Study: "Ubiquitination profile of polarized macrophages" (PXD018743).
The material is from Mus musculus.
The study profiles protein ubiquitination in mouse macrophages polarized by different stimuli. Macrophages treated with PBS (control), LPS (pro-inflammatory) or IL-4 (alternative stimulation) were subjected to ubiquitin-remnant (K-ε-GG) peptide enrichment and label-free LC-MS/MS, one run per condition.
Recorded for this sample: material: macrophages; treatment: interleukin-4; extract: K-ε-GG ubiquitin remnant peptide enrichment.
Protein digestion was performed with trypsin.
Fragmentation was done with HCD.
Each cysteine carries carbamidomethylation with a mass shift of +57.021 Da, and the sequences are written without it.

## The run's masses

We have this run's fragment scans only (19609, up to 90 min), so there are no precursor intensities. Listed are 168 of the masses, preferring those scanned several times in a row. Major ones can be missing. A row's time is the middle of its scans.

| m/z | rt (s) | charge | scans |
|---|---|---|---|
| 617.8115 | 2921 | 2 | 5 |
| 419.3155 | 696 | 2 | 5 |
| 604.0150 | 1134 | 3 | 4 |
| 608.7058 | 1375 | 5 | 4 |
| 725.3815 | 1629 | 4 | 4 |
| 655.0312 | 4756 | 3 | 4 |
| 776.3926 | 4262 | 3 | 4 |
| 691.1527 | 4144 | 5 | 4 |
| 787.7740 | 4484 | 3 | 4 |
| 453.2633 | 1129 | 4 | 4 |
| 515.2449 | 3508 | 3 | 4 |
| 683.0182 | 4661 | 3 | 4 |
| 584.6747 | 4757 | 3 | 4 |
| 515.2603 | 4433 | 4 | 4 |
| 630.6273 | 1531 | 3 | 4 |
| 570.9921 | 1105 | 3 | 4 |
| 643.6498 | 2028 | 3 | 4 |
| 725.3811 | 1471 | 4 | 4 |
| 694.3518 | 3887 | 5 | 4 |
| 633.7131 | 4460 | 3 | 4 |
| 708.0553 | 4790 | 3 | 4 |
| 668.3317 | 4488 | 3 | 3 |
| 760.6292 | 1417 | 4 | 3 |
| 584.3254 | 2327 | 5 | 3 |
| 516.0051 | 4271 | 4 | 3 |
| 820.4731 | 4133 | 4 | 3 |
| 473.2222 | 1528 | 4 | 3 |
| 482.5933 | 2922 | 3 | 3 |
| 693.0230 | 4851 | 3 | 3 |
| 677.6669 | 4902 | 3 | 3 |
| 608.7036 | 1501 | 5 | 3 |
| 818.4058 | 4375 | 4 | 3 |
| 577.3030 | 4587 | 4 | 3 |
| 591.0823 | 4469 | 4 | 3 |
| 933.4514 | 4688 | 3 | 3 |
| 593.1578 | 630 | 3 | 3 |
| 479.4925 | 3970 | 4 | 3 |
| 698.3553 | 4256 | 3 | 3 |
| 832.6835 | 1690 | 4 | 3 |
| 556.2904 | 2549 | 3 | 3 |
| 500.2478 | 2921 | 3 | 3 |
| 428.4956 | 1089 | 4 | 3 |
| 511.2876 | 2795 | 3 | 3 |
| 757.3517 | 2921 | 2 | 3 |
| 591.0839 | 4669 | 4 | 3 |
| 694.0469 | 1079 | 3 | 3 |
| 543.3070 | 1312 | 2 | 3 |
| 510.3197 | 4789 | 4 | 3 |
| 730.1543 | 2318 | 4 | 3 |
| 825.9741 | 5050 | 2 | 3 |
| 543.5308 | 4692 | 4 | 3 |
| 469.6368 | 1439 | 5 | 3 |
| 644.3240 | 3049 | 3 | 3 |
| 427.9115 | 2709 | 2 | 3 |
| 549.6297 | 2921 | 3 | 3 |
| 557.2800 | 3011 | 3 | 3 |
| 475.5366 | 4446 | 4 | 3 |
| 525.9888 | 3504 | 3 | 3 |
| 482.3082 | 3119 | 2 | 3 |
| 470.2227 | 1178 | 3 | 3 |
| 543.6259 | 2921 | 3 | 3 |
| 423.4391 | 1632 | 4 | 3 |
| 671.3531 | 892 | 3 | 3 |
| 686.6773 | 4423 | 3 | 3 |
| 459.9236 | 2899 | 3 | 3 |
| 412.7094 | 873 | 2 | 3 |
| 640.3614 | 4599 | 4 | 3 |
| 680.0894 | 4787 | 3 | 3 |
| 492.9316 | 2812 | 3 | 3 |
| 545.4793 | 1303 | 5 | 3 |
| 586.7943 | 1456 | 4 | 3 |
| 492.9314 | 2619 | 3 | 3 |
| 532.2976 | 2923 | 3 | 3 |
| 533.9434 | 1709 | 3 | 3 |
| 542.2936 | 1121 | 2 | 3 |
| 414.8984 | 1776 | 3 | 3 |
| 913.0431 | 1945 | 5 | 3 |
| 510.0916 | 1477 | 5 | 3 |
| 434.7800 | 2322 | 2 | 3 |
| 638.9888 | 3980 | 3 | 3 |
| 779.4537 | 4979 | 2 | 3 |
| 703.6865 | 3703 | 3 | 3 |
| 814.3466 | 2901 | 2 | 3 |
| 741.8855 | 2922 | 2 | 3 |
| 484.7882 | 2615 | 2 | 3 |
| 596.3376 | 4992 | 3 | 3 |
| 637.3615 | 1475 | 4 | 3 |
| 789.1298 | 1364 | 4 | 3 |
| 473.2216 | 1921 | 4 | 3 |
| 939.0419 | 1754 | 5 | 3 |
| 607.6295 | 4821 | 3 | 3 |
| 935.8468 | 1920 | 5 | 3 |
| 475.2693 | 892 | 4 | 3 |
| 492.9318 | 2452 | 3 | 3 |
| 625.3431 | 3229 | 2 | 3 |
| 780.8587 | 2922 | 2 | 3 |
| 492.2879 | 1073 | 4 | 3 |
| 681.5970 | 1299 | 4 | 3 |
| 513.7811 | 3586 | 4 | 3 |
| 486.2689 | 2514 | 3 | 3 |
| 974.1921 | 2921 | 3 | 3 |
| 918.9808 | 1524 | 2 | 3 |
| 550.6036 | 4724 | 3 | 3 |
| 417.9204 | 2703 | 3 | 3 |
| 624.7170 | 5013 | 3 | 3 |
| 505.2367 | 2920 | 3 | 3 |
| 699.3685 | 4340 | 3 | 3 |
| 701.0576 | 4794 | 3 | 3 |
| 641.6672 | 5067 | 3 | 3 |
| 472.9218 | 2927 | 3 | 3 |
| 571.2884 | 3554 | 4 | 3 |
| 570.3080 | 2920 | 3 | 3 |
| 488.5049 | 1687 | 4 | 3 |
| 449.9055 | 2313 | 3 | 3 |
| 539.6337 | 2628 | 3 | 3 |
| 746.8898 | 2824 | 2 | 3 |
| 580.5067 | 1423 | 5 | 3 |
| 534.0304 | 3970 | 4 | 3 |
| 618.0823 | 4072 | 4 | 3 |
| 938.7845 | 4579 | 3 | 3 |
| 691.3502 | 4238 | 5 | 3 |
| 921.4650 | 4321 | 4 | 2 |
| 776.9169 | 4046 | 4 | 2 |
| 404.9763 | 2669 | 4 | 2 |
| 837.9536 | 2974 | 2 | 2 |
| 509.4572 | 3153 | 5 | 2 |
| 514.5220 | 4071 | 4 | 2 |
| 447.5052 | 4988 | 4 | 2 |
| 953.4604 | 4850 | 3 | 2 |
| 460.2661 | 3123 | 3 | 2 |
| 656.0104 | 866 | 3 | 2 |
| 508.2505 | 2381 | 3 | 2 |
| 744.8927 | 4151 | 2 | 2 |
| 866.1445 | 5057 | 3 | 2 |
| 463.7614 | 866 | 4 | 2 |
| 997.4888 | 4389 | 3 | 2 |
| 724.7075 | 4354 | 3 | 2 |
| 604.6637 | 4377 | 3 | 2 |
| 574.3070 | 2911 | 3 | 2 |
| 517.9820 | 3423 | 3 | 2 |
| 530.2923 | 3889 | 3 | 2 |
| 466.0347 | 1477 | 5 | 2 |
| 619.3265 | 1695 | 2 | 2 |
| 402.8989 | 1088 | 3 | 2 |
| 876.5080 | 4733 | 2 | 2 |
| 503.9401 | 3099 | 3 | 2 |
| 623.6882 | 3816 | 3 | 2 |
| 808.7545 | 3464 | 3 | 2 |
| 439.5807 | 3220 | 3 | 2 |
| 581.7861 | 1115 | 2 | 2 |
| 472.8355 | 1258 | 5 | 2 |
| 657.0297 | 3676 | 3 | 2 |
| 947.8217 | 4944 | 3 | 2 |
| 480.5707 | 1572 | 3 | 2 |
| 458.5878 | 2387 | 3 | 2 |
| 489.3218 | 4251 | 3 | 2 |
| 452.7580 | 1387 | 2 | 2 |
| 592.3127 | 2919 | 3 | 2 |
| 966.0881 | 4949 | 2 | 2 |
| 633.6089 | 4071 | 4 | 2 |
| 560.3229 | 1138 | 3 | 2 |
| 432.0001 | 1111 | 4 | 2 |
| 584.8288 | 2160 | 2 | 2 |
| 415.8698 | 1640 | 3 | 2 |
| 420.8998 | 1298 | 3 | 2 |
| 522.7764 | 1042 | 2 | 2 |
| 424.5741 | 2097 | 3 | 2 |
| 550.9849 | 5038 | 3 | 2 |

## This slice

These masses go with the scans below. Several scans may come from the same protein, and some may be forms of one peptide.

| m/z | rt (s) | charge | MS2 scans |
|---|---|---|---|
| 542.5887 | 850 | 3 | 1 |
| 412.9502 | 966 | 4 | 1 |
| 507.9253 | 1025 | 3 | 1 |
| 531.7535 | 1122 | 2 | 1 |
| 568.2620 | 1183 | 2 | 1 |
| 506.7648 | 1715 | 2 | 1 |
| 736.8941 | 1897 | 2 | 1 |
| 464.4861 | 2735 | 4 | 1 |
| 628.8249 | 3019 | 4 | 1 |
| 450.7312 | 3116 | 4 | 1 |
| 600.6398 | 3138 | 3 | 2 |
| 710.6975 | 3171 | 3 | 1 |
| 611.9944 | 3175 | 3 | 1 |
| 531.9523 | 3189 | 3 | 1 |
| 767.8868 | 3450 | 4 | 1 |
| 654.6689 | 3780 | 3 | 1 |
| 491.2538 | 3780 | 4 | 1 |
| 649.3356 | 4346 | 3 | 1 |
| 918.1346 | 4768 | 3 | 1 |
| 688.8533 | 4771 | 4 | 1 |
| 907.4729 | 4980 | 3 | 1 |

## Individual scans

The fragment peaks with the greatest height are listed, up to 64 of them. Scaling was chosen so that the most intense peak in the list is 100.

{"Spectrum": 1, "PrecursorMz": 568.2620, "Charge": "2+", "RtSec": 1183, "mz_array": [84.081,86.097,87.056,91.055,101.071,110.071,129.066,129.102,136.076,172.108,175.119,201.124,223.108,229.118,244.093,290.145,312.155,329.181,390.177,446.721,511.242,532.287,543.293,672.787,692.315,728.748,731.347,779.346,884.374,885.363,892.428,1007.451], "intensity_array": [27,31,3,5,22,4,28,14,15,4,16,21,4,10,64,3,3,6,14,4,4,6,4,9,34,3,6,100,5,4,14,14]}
First choice: GADLSCK[+114.0429]DR (prob. 99%)
From: Serine/threonine-protein phosphatase 6 regulatory ankyrin repeat subunit C (Ankrd52, Q8BTI7)
Identified fragments:
175.119 y1
290.145 y2
532.287 y3
692.315 y4
779.346 y5
390.177 y5 2+
892.428 y6
446.721 y6 2+
1007.451 y7
129.066 b2
244.093 b3
101.071 a2
201.124 LS internal
229.118 DL internal
86.097 immonium L/I

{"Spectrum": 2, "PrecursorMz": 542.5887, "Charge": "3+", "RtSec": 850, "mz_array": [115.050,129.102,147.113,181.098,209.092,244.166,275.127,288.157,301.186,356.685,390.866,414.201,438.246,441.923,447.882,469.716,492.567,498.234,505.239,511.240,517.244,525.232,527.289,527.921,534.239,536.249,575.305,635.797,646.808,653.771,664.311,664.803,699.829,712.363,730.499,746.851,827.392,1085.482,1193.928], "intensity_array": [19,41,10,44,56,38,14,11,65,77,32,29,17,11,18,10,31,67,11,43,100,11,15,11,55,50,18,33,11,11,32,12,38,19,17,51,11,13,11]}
First choice: EPAK[+114.0429]EEDHHHGPK with an M+1 precursor (prob. 99%)
From: Interferon-activable protein 204 (Ifi204, P0DOV2)
Identified fragments:
147.113 y1
244.166 y2
301.186 y3
438.246 y4
575.305 y5
288.157 y5 2+
712.363 y6
356.685 y6 2+
827.392 y7
414.201 y7 2+
1085.482 y9
664.311 y10 2+
699.829 y11 2+
129.102 y1-H2O
469.716 y8-H2O 2+
534.239 y9-H2O 2+
209.092 b2-H2O
536.249 prec-H2O 3+
275.127 HH internal

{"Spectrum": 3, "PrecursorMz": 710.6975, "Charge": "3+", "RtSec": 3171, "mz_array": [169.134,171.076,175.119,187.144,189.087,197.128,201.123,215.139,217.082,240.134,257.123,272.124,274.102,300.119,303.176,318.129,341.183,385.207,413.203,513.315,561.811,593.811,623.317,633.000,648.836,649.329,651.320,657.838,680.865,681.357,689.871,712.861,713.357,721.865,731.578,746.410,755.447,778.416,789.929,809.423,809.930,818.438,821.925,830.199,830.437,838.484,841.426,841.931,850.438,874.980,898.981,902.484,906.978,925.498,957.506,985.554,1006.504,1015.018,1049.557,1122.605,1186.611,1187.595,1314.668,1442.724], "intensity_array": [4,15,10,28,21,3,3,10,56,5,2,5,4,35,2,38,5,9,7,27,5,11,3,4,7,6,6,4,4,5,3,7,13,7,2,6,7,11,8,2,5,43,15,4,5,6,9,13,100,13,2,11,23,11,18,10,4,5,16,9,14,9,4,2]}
First choice: none found

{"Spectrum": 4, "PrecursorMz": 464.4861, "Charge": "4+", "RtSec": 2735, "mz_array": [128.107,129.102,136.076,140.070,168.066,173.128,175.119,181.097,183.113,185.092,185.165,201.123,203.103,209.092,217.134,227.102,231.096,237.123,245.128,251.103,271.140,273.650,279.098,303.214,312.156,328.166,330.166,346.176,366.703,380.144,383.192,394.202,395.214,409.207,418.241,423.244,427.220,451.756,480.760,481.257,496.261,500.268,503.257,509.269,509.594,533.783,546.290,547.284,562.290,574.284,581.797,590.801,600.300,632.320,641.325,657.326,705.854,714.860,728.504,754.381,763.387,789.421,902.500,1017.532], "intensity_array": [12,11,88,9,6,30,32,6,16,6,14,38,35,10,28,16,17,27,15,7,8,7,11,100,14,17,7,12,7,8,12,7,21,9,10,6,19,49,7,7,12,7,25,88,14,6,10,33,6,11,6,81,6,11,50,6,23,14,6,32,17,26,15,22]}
First choice: VTEPFTYDLK[+114.0429]EDKR (prob. 99%)
From: Interferon-activable protein 204 (Ifi204, P0DOV2)
Identified fragments:
175.119 y1
303.214 y2
418.241 y3
547.284 y4
789.421 y5
395.214 y5 2+
902.500 y6
451.756 y6 2+
1017.532 y7
509.269 y7 2+
590.801 y8 2+
394.202 y8 3+
641.325 y9 2+
714.860 y10 2+
763.387 y11 2+
201.123 b2
330.166 b3
427.220 b4
574.284 b5
500.268 y7-H2O 2+
581.797 y8-H2O 2+
632.320 y9-H2O 2+
705.854 y10-H2O 2+
754.381 y11-H2O 2+
183.113 b2-H2O
312.156 b3-H2O
409.207 b4-H2O
657.326 b6-H2O
173.128 a2
546.290 a5
203.103 TE-CO internal
209.092 EP-H2O internal
217.134 PF-CO internal
227.102 EP internal
231.096 TE internal
245.128 PF internal
251.103 YD-CO internal
279.098 YD internal
328.166 PFT-H2O internal
346.176 PFT internal
380.144 TYD internal
600.300 DLK[+114.0429]E internal
136.076 immonium Y

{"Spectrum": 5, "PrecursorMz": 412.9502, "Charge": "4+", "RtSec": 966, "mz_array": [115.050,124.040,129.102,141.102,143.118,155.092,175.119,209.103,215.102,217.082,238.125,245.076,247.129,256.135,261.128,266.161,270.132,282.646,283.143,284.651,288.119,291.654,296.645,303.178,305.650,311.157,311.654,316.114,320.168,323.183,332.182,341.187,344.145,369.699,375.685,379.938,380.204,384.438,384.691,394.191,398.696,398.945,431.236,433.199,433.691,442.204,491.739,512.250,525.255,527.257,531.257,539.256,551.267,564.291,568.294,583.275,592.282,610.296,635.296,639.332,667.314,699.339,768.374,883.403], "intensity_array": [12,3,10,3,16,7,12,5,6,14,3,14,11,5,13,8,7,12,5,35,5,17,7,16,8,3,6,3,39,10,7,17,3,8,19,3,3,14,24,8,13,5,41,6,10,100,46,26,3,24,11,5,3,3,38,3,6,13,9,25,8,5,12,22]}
First choice: HK[+114.0429]SEAVDEAHQQR (prob. 99%)
From: H-2 class I histocompatibility antigen, D-37 alpha chain (H2-T23, P06339)
Identified fragments:
175.119 y1
303.178 y2
431.236 y3
568.294 y4
284.651 y4 2+
639.332 y5
320.168 y5 2+
768.374 y6
384.691 y6 2+
883.403 y7
442.204 y7 2+
491.739 y8 2+
527.257 y9 2+
635.296 y11 2+
380.204 b2
667.314 b5
256.135 b6 3+
551.267 y4-NH3
311.654 y5-NH3 2+
375.685 y6-H2O 2+
433.199 y7-H2O 2+
433.691 y7-NH3 2+
209.103 AH internal
215.102 VD internal
217.082 SE internal
245.076 DE internal
288.119 SEA internal
316.114 DEA internal
344.145 VDE internal

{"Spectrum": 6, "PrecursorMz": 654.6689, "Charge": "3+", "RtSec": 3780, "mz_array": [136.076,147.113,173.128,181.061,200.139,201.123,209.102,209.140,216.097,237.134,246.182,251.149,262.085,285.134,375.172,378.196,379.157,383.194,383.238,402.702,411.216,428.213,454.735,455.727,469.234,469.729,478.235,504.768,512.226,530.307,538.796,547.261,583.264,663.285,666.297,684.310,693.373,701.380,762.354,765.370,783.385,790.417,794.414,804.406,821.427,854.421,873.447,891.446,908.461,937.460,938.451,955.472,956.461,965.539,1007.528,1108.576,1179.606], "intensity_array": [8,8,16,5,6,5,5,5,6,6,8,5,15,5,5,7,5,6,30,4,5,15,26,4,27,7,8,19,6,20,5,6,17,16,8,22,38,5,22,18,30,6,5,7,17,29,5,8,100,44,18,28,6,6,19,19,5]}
First choice: NM[+15.9949]LHATVATVSQYFHVK (prob. 99%)
From: Interferon-activable protein 204 (Ifi204, P0DOV2)
Identified fragments:
147.113 y1
246.182 y2
383.238 y3
530.307 y4
693.373 y5
821.427 y6
411.216 y6 2+
908.461 y7
454.735 y7 2+
1007.528 y8
1108.576 y9
1179.606 y10
794.414 y14 2+
262.085 b2
375.172 b3
512.226 b4
583.264 b5
684.310 b6
783.385 b7
854.421 b8
955.472 b9
478.235 b9 2+
804.406 y6-NH3
402.702 y6-NH3 2+
891.446 y7-NH3
666.297 b6-H2O
765.370 b7-H2O
383.194 b7-H2O 2+
790.417 b8-CH4SO
937.460 b9-H2O
938.451 b9-NH3
469.234 b9-H2O 2+
469.729 b9-NH3 2+
173.128 TV-CO internal
201.123 TV internal
209.102 HA internal
209.140 HV-CO internal
216.097 SQ internal
237.134 HV internal
251.149 LH internal
285.134 FH internal
379.157 SQY internal
547.261 YFHV internal
136.076 immonium Y

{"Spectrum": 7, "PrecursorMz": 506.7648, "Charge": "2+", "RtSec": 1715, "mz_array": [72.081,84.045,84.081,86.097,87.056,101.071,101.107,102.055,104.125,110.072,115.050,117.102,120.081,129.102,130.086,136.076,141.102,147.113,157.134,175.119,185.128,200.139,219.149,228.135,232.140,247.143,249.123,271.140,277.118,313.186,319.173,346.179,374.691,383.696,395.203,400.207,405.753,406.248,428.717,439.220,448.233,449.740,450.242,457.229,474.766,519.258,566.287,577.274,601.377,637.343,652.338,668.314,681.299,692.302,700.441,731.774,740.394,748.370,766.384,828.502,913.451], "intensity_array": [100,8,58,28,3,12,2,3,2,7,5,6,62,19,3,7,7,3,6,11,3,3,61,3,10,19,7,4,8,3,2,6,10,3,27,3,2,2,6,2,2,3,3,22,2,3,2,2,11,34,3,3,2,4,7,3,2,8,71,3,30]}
First choice: VFEK[+114.0429]YGR (prob. 99%)
From: Serine/arginine-rich splicing factor 2 (Srsf2, Q62093)
Identified fragments:
175.119 y1
232.140 y2
395.203 y3
637.343 y4
319.173 y4 2+
766.384 y5
383.696 y5 2+
913.451 y6
457.229 y6 2+
247.143 b2
748.370 y5-H2O
374.691 y5-H2O 2+
219.149 a2
249.123 FE-CO internal
277.118 FE internal
519.258 FEK[+114.0429] internal
72.081 immonium V
84.045 immonium E-H2O
102.055 immonium E
120.081 immonium F
136.076 immonium Y

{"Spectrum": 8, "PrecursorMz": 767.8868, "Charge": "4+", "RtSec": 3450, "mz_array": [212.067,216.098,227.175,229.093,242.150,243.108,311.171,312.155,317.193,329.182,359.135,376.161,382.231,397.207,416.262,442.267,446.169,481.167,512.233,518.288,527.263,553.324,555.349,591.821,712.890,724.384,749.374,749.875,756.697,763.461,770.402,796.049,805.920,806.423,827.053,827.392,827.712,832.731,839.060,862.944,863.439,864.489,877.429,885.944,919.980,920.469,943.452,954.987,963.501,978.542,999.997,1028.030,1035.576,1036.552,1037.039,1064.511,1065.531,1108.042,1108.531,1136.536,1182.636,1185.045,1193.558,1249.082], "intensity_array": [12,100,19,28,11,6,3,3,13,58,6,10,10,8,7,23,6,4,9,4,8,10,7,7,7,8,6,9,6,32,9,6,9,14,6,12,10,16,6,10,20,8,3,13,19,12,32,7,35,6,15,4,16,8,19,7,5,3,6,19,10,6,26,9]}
First choice: SQILIQNGSEIDCADK[+114.0429]FGNTPLHVAAR (prob. 99%)
From: Serine/threonine-protein phosphatase 6 regulatory ankyrin repeat subunit C (Ankrd52, Q8BTI7)
Identified fragments:
317.193 y3
416.262 y4
553.324 y5
763.461 y7
382.231 y7 2+
864.489 y8
978.542 y9
1035.576 y10
518.288 y10 2+
1182.636 y11
591.821 y11 2+
712.890 y12 2+
770.402 y13 2+
805.920 y14 2+
885.944 y15 2+
943.452 y16 2+
999.997 y17 2+
1064.511 y18 2+
1108.042 y19 2+
1136.536 y20 2+
1193.558 y21 2+
796.049 y21 3+
216.098 b2
329.182 b3
442.267 b4
555.349 b5
877.429 y15-NH3 2+
1185.045 y21-NH3 2+
1249.082 y22-NH3 2+
311.171 b3-H2O
312.155 b3-NH3
227.175 IL internal
242.150 QI internal
243.108 QN internal
806.423 y14 2+ iso1

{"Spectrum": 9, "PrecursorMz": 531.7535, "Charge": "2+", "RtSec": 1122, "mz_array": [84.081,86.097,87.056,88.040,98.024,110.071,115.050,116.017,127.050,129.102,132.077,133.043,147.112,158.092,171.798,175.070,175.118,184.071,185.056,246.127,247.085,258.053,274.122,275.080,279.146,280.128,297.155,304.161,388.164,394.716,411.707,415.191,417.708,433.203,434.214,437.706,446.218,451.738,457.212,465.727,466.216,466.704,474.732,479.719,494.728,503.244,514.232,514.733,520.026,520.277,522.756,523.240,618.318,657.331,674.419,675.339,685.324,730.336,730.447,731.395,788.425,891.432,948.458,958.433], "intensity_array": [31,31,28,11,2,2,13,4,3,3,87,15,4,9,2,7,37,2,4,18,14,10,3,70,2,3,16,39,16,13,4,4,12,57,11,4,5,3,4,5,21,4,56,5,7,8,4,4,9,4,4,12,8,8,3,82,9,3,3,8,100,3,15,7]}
First choice: no confident match

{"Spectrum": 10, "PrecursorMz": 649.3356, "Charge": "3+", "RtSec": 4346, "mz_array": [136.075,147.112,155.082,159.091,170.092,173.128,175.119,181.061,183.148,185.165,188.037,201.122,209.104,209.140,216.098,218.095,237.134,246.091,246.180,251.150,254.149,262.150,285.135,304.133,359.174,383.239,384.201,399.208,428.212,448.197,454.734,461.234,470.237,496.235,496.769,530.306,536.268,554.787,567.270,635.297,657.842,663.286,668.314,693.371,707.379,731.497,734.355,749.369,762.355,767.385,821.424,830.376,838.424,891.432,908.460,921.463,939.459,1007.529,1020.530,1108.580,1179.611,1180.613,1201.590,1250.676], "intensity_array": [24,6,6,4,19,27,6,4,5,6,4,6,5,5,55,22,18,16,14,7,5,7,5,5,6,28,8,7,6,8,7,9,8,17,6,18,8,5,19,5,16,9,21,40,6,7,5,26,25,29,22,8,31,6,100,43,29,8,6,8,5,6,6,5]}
Relative to scan 6, this peptide measures about 16.00 Da lighter. The peaks in common include that scan's y4, y5, y6, y7, y7 2+, y8, y9 and y10. Shifted by that mass: scan 6's b2 to 246.091, b3 to 359.174, b4 to 496.235, b5 to 567.270, b6 to 668.314.
First choice: NMLHATVATVSQYFHVK (prob. 99%)
From: Interferon-activable protein 204 (Ifi204, P0DOV2)
Identified fragments:
147.112 y1
246.180 y2
383.239 y3
530.306 y4
693.371 y5
821.424 y6
908.460 y7
454.734 y7 2+
1007.529 y8
1108.580 y9
554.787 y9 2+
1179.611 y10
246.091 b2
359.174 b3
496.235 b4
567.270 b5
668.314 b6
767.385 b7
384.201 b7 2+
838.424 b8
939.459 b9
470.237 b9 2+
891.432 y7-NH3
749.369 b7-H2O
921.463 b9-H2O
461.234 b9-H2O 2+
1020.530 b10-H2O
218.095 a2
173.128 TV-CO internal
201.122 TV internal
209.104 HA internal
209.140 HV-CO internal
216.098 SQ internal
237.134 HV internal
251.150 LH internal
285.135 FH internal
448.197 YFH internal
136.075 immonium Y
1180.613 y10 iso1

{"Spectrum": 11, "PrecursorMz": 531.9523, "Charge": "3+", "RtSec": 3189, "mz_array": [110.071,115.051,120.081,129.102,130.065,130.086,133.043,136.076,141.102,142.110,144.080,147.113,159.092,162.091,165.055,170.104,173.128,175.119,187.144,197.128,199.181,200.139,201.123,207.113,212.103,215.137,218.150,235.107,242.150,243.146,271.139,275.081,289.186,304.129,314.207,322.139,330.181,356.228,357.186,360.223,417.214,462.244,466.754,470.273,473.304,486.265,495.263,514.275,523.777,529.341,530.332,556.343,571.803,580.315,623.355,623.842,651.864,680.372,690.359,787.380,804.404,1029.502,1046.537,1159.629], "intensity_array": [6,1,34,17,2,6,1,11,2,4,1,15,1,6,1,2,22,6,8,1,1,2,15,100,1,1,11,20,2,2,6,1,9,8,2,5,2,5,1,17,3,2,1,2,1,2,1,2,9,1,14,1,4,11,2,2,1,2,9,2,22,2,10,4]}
First choice: SFSLLK[+114.0429]NCGIAAAK (prob. 99%)
From: Serine/threonine-protein phosphatase 6 regulatory ankyrin repeat subunit C (Ankrd52, Q8BTI7)
Identified fragments:
147.113 y1
218.150 y2
289.186 y3
360.223 y4
473.304 y5
530.332 y6
690.359 y7
804.404 y8
1046.537 y9
523.777 y9 2+
1159.629 y10
580.315 y10 2+
680.372 y12 2+
235.107 b2
322.139 b3
129.102 y1-H2O
130.086 y1-NH3
200.139 y2-H2O
201.123 y2-NH3
787.380 y8-NH3
1029.502 y9-NH3
571.803 y10-NH3 2+
304.129 b3-H2O
417.214 b4-H2O
207.113 a2
242.150 GIA internal
275.081 NC internal
314.207 SLL internal
356.228 LK[+114.0429] internal
357.186 K[+114.0429]N internal
470.273 LK[+114.0429]N internal
556.343 SLLK[+114.0429] internal
120.081 immonium F
133.043 immonium C(cam)

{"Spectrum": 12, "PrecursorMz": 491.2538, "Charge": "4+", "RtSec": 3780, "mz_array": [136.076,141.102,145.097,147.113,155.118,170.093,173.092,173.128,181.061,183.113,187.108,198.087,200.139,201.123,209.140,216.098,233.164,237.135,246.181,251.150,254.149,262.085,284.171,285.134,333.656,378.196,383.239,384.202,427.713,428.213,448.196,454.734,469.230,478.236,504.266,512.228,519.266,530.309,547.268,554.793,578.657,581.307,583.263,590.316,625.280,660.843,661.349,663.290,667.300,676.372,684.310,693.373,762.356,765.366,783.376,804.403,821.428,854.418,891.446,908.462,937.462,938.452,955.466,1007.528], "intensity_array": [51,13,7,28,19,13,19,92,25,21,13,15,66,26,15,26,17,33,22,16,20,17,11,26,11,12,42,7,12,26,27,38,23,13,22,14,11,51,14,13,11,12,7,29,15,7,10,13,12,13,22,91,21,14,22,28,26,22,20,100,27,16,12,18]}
Same neutral mass as scan 6, in a different charge state and at about the same time. Recurring here: that scan's y2, y3, y4, y5, y6, y7, y7 2+ and y8.
First choice: NM[+15.9949]LHATVATVSQYFHVK (prob. 99%)
From: Interferon-activable protein 204 (Ifi204, P0DOV2)
Identified fragments:
147.113 y1
246.181 y2
383.239 y3
530.309 y4
693.373 y5
821.428 y6
908.462 y7
454.734 y7 2+
1007.528 y8
504.266 y8 2+
554.793 y9 2+
590.316 y10 2+
262.085 b2
512.228 b4
583.263 b5
684.310 b6
783.376 b7
854.418 b8
427.713 b8 2+
955.466 b9
478.236 b9 2+
804.403 y6-NH3
891.446 y7-NH3
581.307 y10-H2O 2+
198.087 b2-CH4SO
519.266 b5-CH4SO
333.656 b6-H2O 2+
765.366 b7-H2O
937.462 b9-H2O
469.230 b9-H2O 2+
145.097 AT-CO internal
173.092 AT internal
173.128 TV-CO internal
183.113 TV-H2O internal
187.108 VS internal
201.123 TV internal
209.140 HV-CO internal
216.098 SQ internal
237.135 HV internal
251.150 LH internal
285.134 FH internal
384.202 FHV internal
448.196 YFH internal
547.268 YFHV internal
136.076 immonium Y

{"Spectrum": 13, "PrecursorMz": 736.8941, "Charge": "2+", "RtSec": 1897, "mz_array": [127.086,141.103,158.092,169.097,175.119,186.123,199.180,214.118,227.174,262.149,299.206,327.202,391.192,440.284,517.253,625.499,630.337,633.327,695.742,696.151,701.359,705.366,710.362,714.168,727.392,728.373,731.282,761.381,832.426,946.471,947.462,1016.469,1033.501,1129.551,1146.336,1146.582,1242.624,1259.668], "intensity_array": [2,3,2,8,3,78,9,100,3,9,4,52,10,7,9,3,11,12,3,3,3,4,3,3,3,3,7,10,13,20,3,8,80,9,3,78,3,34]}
First choice: VNDLRK[+114.0429]ELESR (prob. 95%)
From: Cell division cycle and apoptosis regulator protein 1 (Ccar1, Q8CH18)
Identified fragments:
175.119 y1
262.149 y2
391.192 y3
1259.668 y9
630.337 y9 2+
214.118 b2
158.092 y1-NH3
186.123 a2
728.373 prec-NH3 2+

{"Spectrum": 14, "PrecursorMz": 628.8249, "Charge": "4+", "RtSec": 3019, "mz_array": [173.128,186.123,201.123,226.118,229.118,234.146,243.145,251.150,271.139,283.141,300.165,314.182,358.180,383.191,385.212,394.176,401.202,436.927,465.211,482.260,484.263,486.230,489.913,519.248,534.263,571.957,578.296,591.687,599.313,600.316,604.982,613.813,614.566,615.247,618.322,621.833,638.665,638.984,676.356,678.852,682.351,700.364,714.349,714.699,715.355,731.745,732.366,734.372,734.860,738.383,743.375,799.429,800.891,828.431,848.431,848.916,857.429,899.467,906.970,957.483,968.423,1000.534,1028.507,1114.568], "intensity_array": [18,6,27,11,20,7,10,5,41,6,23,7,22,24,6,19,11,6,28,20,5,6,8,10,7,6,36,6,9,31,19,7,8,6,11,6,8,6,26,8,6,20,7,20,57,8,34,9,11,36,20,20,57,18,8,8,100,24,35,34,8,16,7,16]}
First choice: GK[+114.0429]ADLTVLDENKNTALHLACSK (prob. 99%)
From: Serine/threonine-protein phosphatase 6 regulatory ankyrin repeat subunit C (Ankrd52, Q8BTI7)
Identified fragments:
234.146 y2
394.176 y3
465.211 y4
578.296 y5
715.355 y6
358.180 y6 2+
828.431 y7
899.467 y8
1000.534 y9
1114.568 y10
621.833 y11 2+
678.852 y12 2+
743.375 y13 2+
800.891 y14 2+
534.263 y14 3+
857.429 y15 2+
571.957 y15 3+
906.970 y16 2+
604.982 y16 3+
957.483 y17 2+
638.665 y17 3+
676.356 y18 3+
714.699 y19 3+
738.383 y20 3+
614.566 y21 4+
300.165 b2
486.230 b4
599.313 b5
700.364 b6
799.429 b7
734.372 y13-H2O 2+
734.860 y13-NH3 2+
848.431 y15-H2O 2+
848.916 y15-NH3 2+
283.141 b2-NH3
682.351 b6-H2O
173.128 TV-CO internal
201.123 TV internal
229.118 DL internal
243.145 NK internal
251.150 LH internal
314.182 K[+114.0429]A internal
401.202 ADLT internal

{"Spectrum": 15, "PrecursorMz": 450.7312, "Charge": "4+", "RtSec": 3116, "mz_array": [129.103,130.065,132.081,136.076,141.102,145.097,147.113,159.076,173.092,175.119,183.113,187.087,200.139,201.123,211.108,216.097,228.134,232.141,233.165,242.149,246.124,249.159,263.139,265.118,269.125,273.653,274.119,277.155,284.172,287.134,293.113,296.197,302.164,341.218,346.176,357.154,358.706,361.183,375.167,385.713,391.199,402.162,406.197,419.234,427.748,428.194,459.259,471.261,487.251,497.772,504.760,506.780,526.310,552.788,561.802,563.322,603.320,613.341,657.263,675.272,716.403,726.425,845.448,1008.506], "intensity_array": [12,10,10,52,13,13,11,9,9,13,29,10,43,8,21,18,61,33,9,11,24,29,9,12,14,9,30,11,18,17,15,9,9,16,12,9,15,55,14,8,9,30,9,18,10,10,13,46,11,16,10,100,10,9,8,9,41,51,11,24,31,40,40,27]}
First choice: SWTANDIASQISK[+114.0429]HK (prob. 99%)
From: H-2 class I histocompatibility antigen, D-37 alpha chain (H2-T23, P06339)
Identified fragments:
147.113 y1
284.172 y2
526.310 y3
613.341 y4
726.425 y5
427.748 y6 2+
471.261 y7 2+
506.780 y8 2+
563.322 y9 2+
274.119 b2
375.167 b3
675.272 b6
129.103 y1-H2O
419.234 y6-NH3 2+
497.772 y8-H2O 2+
357.154 b3-H2O
428.194 b4-H2O
657.263 b6-H2O
246.124 a2
269.125 TAN-H2O internal
287.134 TAN internal
402.162 TAND internal

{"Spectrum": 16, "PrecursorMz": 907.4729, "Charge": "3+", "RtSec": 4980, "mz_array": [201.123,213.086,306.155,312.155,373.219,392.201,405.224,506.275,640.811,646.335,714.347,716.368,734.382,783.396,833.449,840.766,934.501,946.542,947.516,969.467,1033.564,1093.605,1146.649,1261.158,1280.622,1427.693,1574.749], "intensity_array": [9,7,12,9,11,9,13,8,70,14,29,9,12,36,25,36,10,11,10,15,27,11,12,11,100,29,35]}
First choice: TVPAHVETVVLFFPDVWHCLPTR (prob. 99%)
From: Cell division cycle and apoptosis regulator protein 1 (Ccar1, Q8CH18)
Identified fragments:
373.219 y3
646.335 y5
783.396 y6
392.201 y6 2+
969.467 y7
1280.622 y10
640.811 y10 2+
1427.693 y11
714.347 y11 2+
1574.749 y12
840.766 y21 3+
201.123 b2
506.275 b5
734.382 b7
934.501 b9
1033.564 b10
1146.649 b11
716.368 b7-H2O
213.086 PD internal
306.155 PAH internal
312.155 PDV internal
405.224 VPAH internal

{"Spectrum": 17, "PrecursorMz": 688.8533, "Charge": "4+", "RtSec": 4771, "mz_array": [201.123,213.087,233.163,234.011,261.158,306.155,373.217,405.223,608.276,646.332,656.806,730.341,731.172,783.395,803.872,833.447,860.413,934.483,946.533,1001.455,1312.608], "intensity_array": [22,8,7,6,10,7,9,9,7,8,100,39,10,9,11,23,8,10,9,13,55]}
Against scan 16, this peptide measures about 31.99 Da heavier. Recurring here: scan 16's b2, b9, y3, y5 and y6. Shifted by that mass, divided by the ion's charge: that scan's y7 to 1001.455, y10 to 1312.608, y10 2+ to 656.806, y11 2+ to 730.341.
First choice: TVPAHVETVVLFFPDVW[+31.9898]HCLPTR (prob. 90%)
From: Cell division cycle and apoptosis regulator protein 1 (Ccar1, Q8CH18)
Identified fragments:
373.217 y3
646.332 y5
783.395 y6
1001.455 y7
608.276 y9 2+
1312.608 y10
656.806 y10 2+
730.341 y11 2+
803.872 y12 2+
860.413 y13 2+
201.123 b2
934.483 b9
213.087 PD internal
233.163 LF-CO internal
261.158 LF internal
306.155 PAH internal
405.223 VPAH internal

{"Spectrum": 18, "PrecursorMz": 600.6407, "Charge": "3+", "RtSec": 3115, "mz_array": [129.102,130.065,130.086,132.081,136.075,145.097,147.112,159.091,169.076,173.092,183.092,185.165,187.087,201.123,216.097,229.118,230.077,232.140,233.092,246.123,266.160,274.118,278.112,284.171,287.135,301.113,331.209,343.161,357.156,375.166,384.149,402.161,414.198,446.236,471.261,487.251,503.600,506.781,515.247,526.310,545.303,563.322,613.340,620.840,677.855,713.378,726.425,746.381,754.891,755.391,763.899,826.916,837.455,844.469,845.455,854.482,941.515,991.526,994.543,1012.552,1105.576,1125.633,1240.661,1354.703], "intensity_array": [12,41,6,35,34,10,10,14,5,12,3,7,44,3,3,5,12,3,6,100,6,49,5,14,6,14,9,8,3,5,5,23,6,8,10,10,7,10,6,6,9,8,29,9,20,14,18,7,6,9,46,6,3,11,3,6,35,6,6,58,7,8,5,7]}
The same neutral mass as scan 15, at another charge and at about the same time. Shared peaks include that scan's y1, y2, y3, y4, y5, y7 2+, y8 2+ and y9 2+.
First choice: SWTANDIASQISK[+114.0429]HK (prob. 99%)
From: H-2 class I histocompatibility antigen, D-37 alpha chain (H2-T23, P06339)
Identified fragments:
147.112 y1
284.171 y2
526.310 y3
613.340 y4
726.425 y5
854.482 y6
941.515 y7
471.261 y7 2+
1012.552 y8
506.781 y8 2+
1125.633 y9
563.322 y9 2+
1240.661 y10
620.840 y10 2+
1354.703 y11
677.855 y11 2+
713.378 y12 2+
763.899 y13 2+
274.118 b2
375.166 b3
129.102 y1-H2O
130.086 y1-NH3
266.160 y2-H2O
837.455 y6-NH3
994.543 y8-H2O
754.891 y13-H2O 2+
755.391 y13-NH3 2+
357.156 b3-H2O
246.123 a2
145.097 TA-CO internal
173.092 TA internal
201.123 IS internal
216.097 SQ internal
229.118 DI internal
230.077 ND internal
287.135 TAN internal
301.113 AND internal
343.161 NDI internal
402.161 TAND internal
414.198 ANDI internal
159.091 immonium W

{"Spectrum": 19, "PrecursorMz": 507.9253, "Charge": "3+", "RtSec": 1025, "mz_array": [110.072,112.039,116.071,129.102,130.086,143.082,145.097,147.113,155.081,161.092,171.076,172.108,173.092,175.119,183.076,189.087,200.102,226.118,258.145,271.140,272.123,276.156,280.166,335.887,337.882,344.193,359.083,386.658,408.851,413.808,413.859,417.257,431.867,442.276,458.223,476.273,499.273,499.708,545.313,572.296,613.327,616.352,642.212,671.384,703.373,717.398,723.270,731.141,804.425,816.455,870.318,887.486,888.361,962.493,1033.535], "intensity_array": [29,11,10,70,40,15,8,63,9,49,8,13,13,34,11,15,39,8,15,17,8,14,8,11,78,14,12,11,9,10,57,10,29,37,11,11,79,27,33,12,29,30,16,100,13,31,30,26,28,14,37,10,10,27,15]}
First choice: TSTAQAGTSTAQK[+114.0429]R (prob. 99%)
From: Interferon-activable protein 204 (Ifi204, P0DOV2) (or a close relative)
Identified fragments:
175.119 y1
417.257 y2
545.313 y3
616.352 y4
717.398 y5
804.425 y6
962.493 y8
1033.535 y9
189.087 b2
572.296 y10-H2O 2+
171.076 b2-H2O
272.123 b3-H2O
161.092 a2
271.140 AQA internal

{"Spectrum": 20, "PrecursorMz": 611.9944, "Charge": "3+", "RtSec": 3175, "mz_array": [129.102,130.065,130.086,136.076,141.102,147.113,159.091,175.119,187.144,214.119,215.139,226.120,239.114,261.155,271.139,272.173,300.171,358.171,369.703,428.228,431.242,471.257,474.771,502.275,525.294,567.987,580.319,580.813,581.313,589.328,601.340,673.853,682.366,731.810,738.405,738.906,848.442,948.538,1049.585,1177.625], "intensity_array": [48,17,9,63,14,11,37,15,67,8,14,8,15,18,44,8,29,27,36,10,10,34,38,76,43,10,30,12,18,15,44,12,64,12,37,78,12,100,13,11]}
First choice: DK[+114.0429]LWQTPLHVAAANR (prob. 99%)
From: Serine/threonine-protein phosphatase 6 regulatory ankyrin repeat subunit C (Ankrd52, Q8BTI7)
Identified fragments:
175.119 y1
431.242 y4
502.275 y5
601.340 y6
738.405 y7
369.703 y7 2+
948.538 y9
474.771 y9 2+
1049.585 y10
525.294 y10 2+
589.328 y11 2+
682.366 y12 2+
738.906 y13 2+
358.171 b2
471.257 b3
580.319 y11-H2O 2+
580.813 y11-NH3 2+
673.853 y12-NH3 2+
214.119 AAA internal
272.173 LW-CO internal
300.171 LW internal
428.228 LWQ internal
159.091 immonium W

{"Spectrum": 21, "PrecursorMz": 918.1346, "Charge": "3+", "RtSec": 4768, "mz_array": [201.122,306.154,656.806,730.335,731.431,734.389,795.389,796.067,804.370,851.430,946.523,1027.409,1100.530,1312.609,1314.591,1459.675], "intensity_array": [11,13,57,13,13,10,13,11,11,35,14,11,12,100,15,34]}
First choice: TVPAHVETVVLFFPDVW[+31.9898]HCLPTR (prob. 35%)
From: Cell division cycle and apoptosis regulator protein 1 (Ccar1, Q8CH18), if the peptide is right
Identified fragments:
1100.530 y8
1312.609 y10
656.806 y10 2+
1459.675 y11
730.335 y11 2+
851.430 y21 3+
201.122 b2
734.389 b7
306.154 PAH internal

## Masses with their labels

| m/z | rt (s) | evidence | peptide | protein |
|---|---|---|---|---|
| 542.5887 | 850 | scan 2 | EPAK[+114.0429]EEDHHHGPK with an M+1 precursor | Ifi204 |
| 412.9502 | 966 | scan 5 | HK[+114.0429]SEAVDEAHQQR | H2-T23 |
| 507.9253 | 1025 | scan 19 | TSTAQAGTSTAQK[+114.0429]R | Ifi204 (or a close relative) |
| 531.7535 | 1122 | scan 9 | unlabelled | - |
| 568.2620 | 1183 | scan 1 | GADLSCK[+114.0429]DR | Ankrd52 |
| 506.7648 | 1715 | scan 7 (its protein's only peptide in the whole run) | VFEK[+114.0429]YGR | Srsf2 (rests on one peptide) |
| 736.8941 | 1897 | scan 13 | VNDLRK[+114.0429]ELESR | Ccar1 |
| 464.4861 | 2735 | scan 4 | VTEPFTYDLK[+114.0429]EDKR | Ifi204 |
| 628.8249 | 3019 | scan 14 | GK[+114.0429]ADLTVLDENKNTALHLACSK | Ankrd52 |
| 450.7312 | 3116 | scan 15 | SWTANDIASQISK[+114.0429]HK | H2-T23 |
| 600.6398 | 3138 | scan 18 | SWTANDIASQISK[+114.0429]HK | H2-T23 |
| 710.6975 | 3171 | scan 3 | unlabelled | - |
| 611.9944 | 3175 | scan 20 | DK[+114.0429]LWQTPLHVAAANR | Ankrd52 |
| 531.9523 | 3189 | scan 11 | SFSLLK[+114.0429]NCGIAAAK | Ankrd52 |
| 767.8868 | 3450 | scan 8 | SQILIQNGSEIDCADK[+114.0429]FGNTPLHVAAR | Ankrd52 |
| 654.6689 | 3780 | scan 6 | NM[+15.9949]LHATVATVSQYFHVK | Ifi204 |
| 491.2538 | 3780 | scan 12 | NM[+15.9949]LHATVATVSQYFHVK | Ifi204 |
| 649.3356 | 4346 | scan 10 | NMLHATVATVSQYFHVK | Ifi204 |
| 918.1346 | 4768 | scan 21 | TVPAHVETVVLFFPDVW[+31.9898]HCLPTR (only a guess) | Ccar1, if the peptide is right |
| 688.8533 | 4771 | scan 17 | TVPAHVETVVLFFPDVW[+31.9898]HCLPTR | Ccar1 |
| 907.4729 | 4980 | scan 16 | TVPAHVETVVLFFPDVWHCLPTR | Ccar1 |

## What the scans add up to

- Scans 1, 8, 11, 14 and 20: 5 peptides of Serine/threonine-protein phosphatase 6 regulatory ankyrin repeat subunit C (Ankrd52, Q8BTI7). These scans cover residues 104-118, 196-204, 322-348, 914-935 and 1031-1044 of its 1076 residues.
- Scans 2, 4, 6, 10, 12 and 19: 4 peptides of Interferon-activable protein 204 (Ifi204, P0DOV2). These scans cover residues 143-156, 251-267, 421-433 and 440-453 of its 619 residues. 1 of the peptides could also come from a close relative.
- Scans 5, 15 and 18: 2 peptides of H-2 class I histocompatibility antigen, D-37 alpha chain (H2-T23, P06339). These scans cover residues 152-177 of its 357 residues.
- Scans 13, 16 and 17: 2 peptides of Cell division cycle and apoptosis regulator protein 1 (Ccar1, Q8CH18). These scans cover residues 558-580 and 638-648 of its 1146 residues. Scan 21 may belong here too.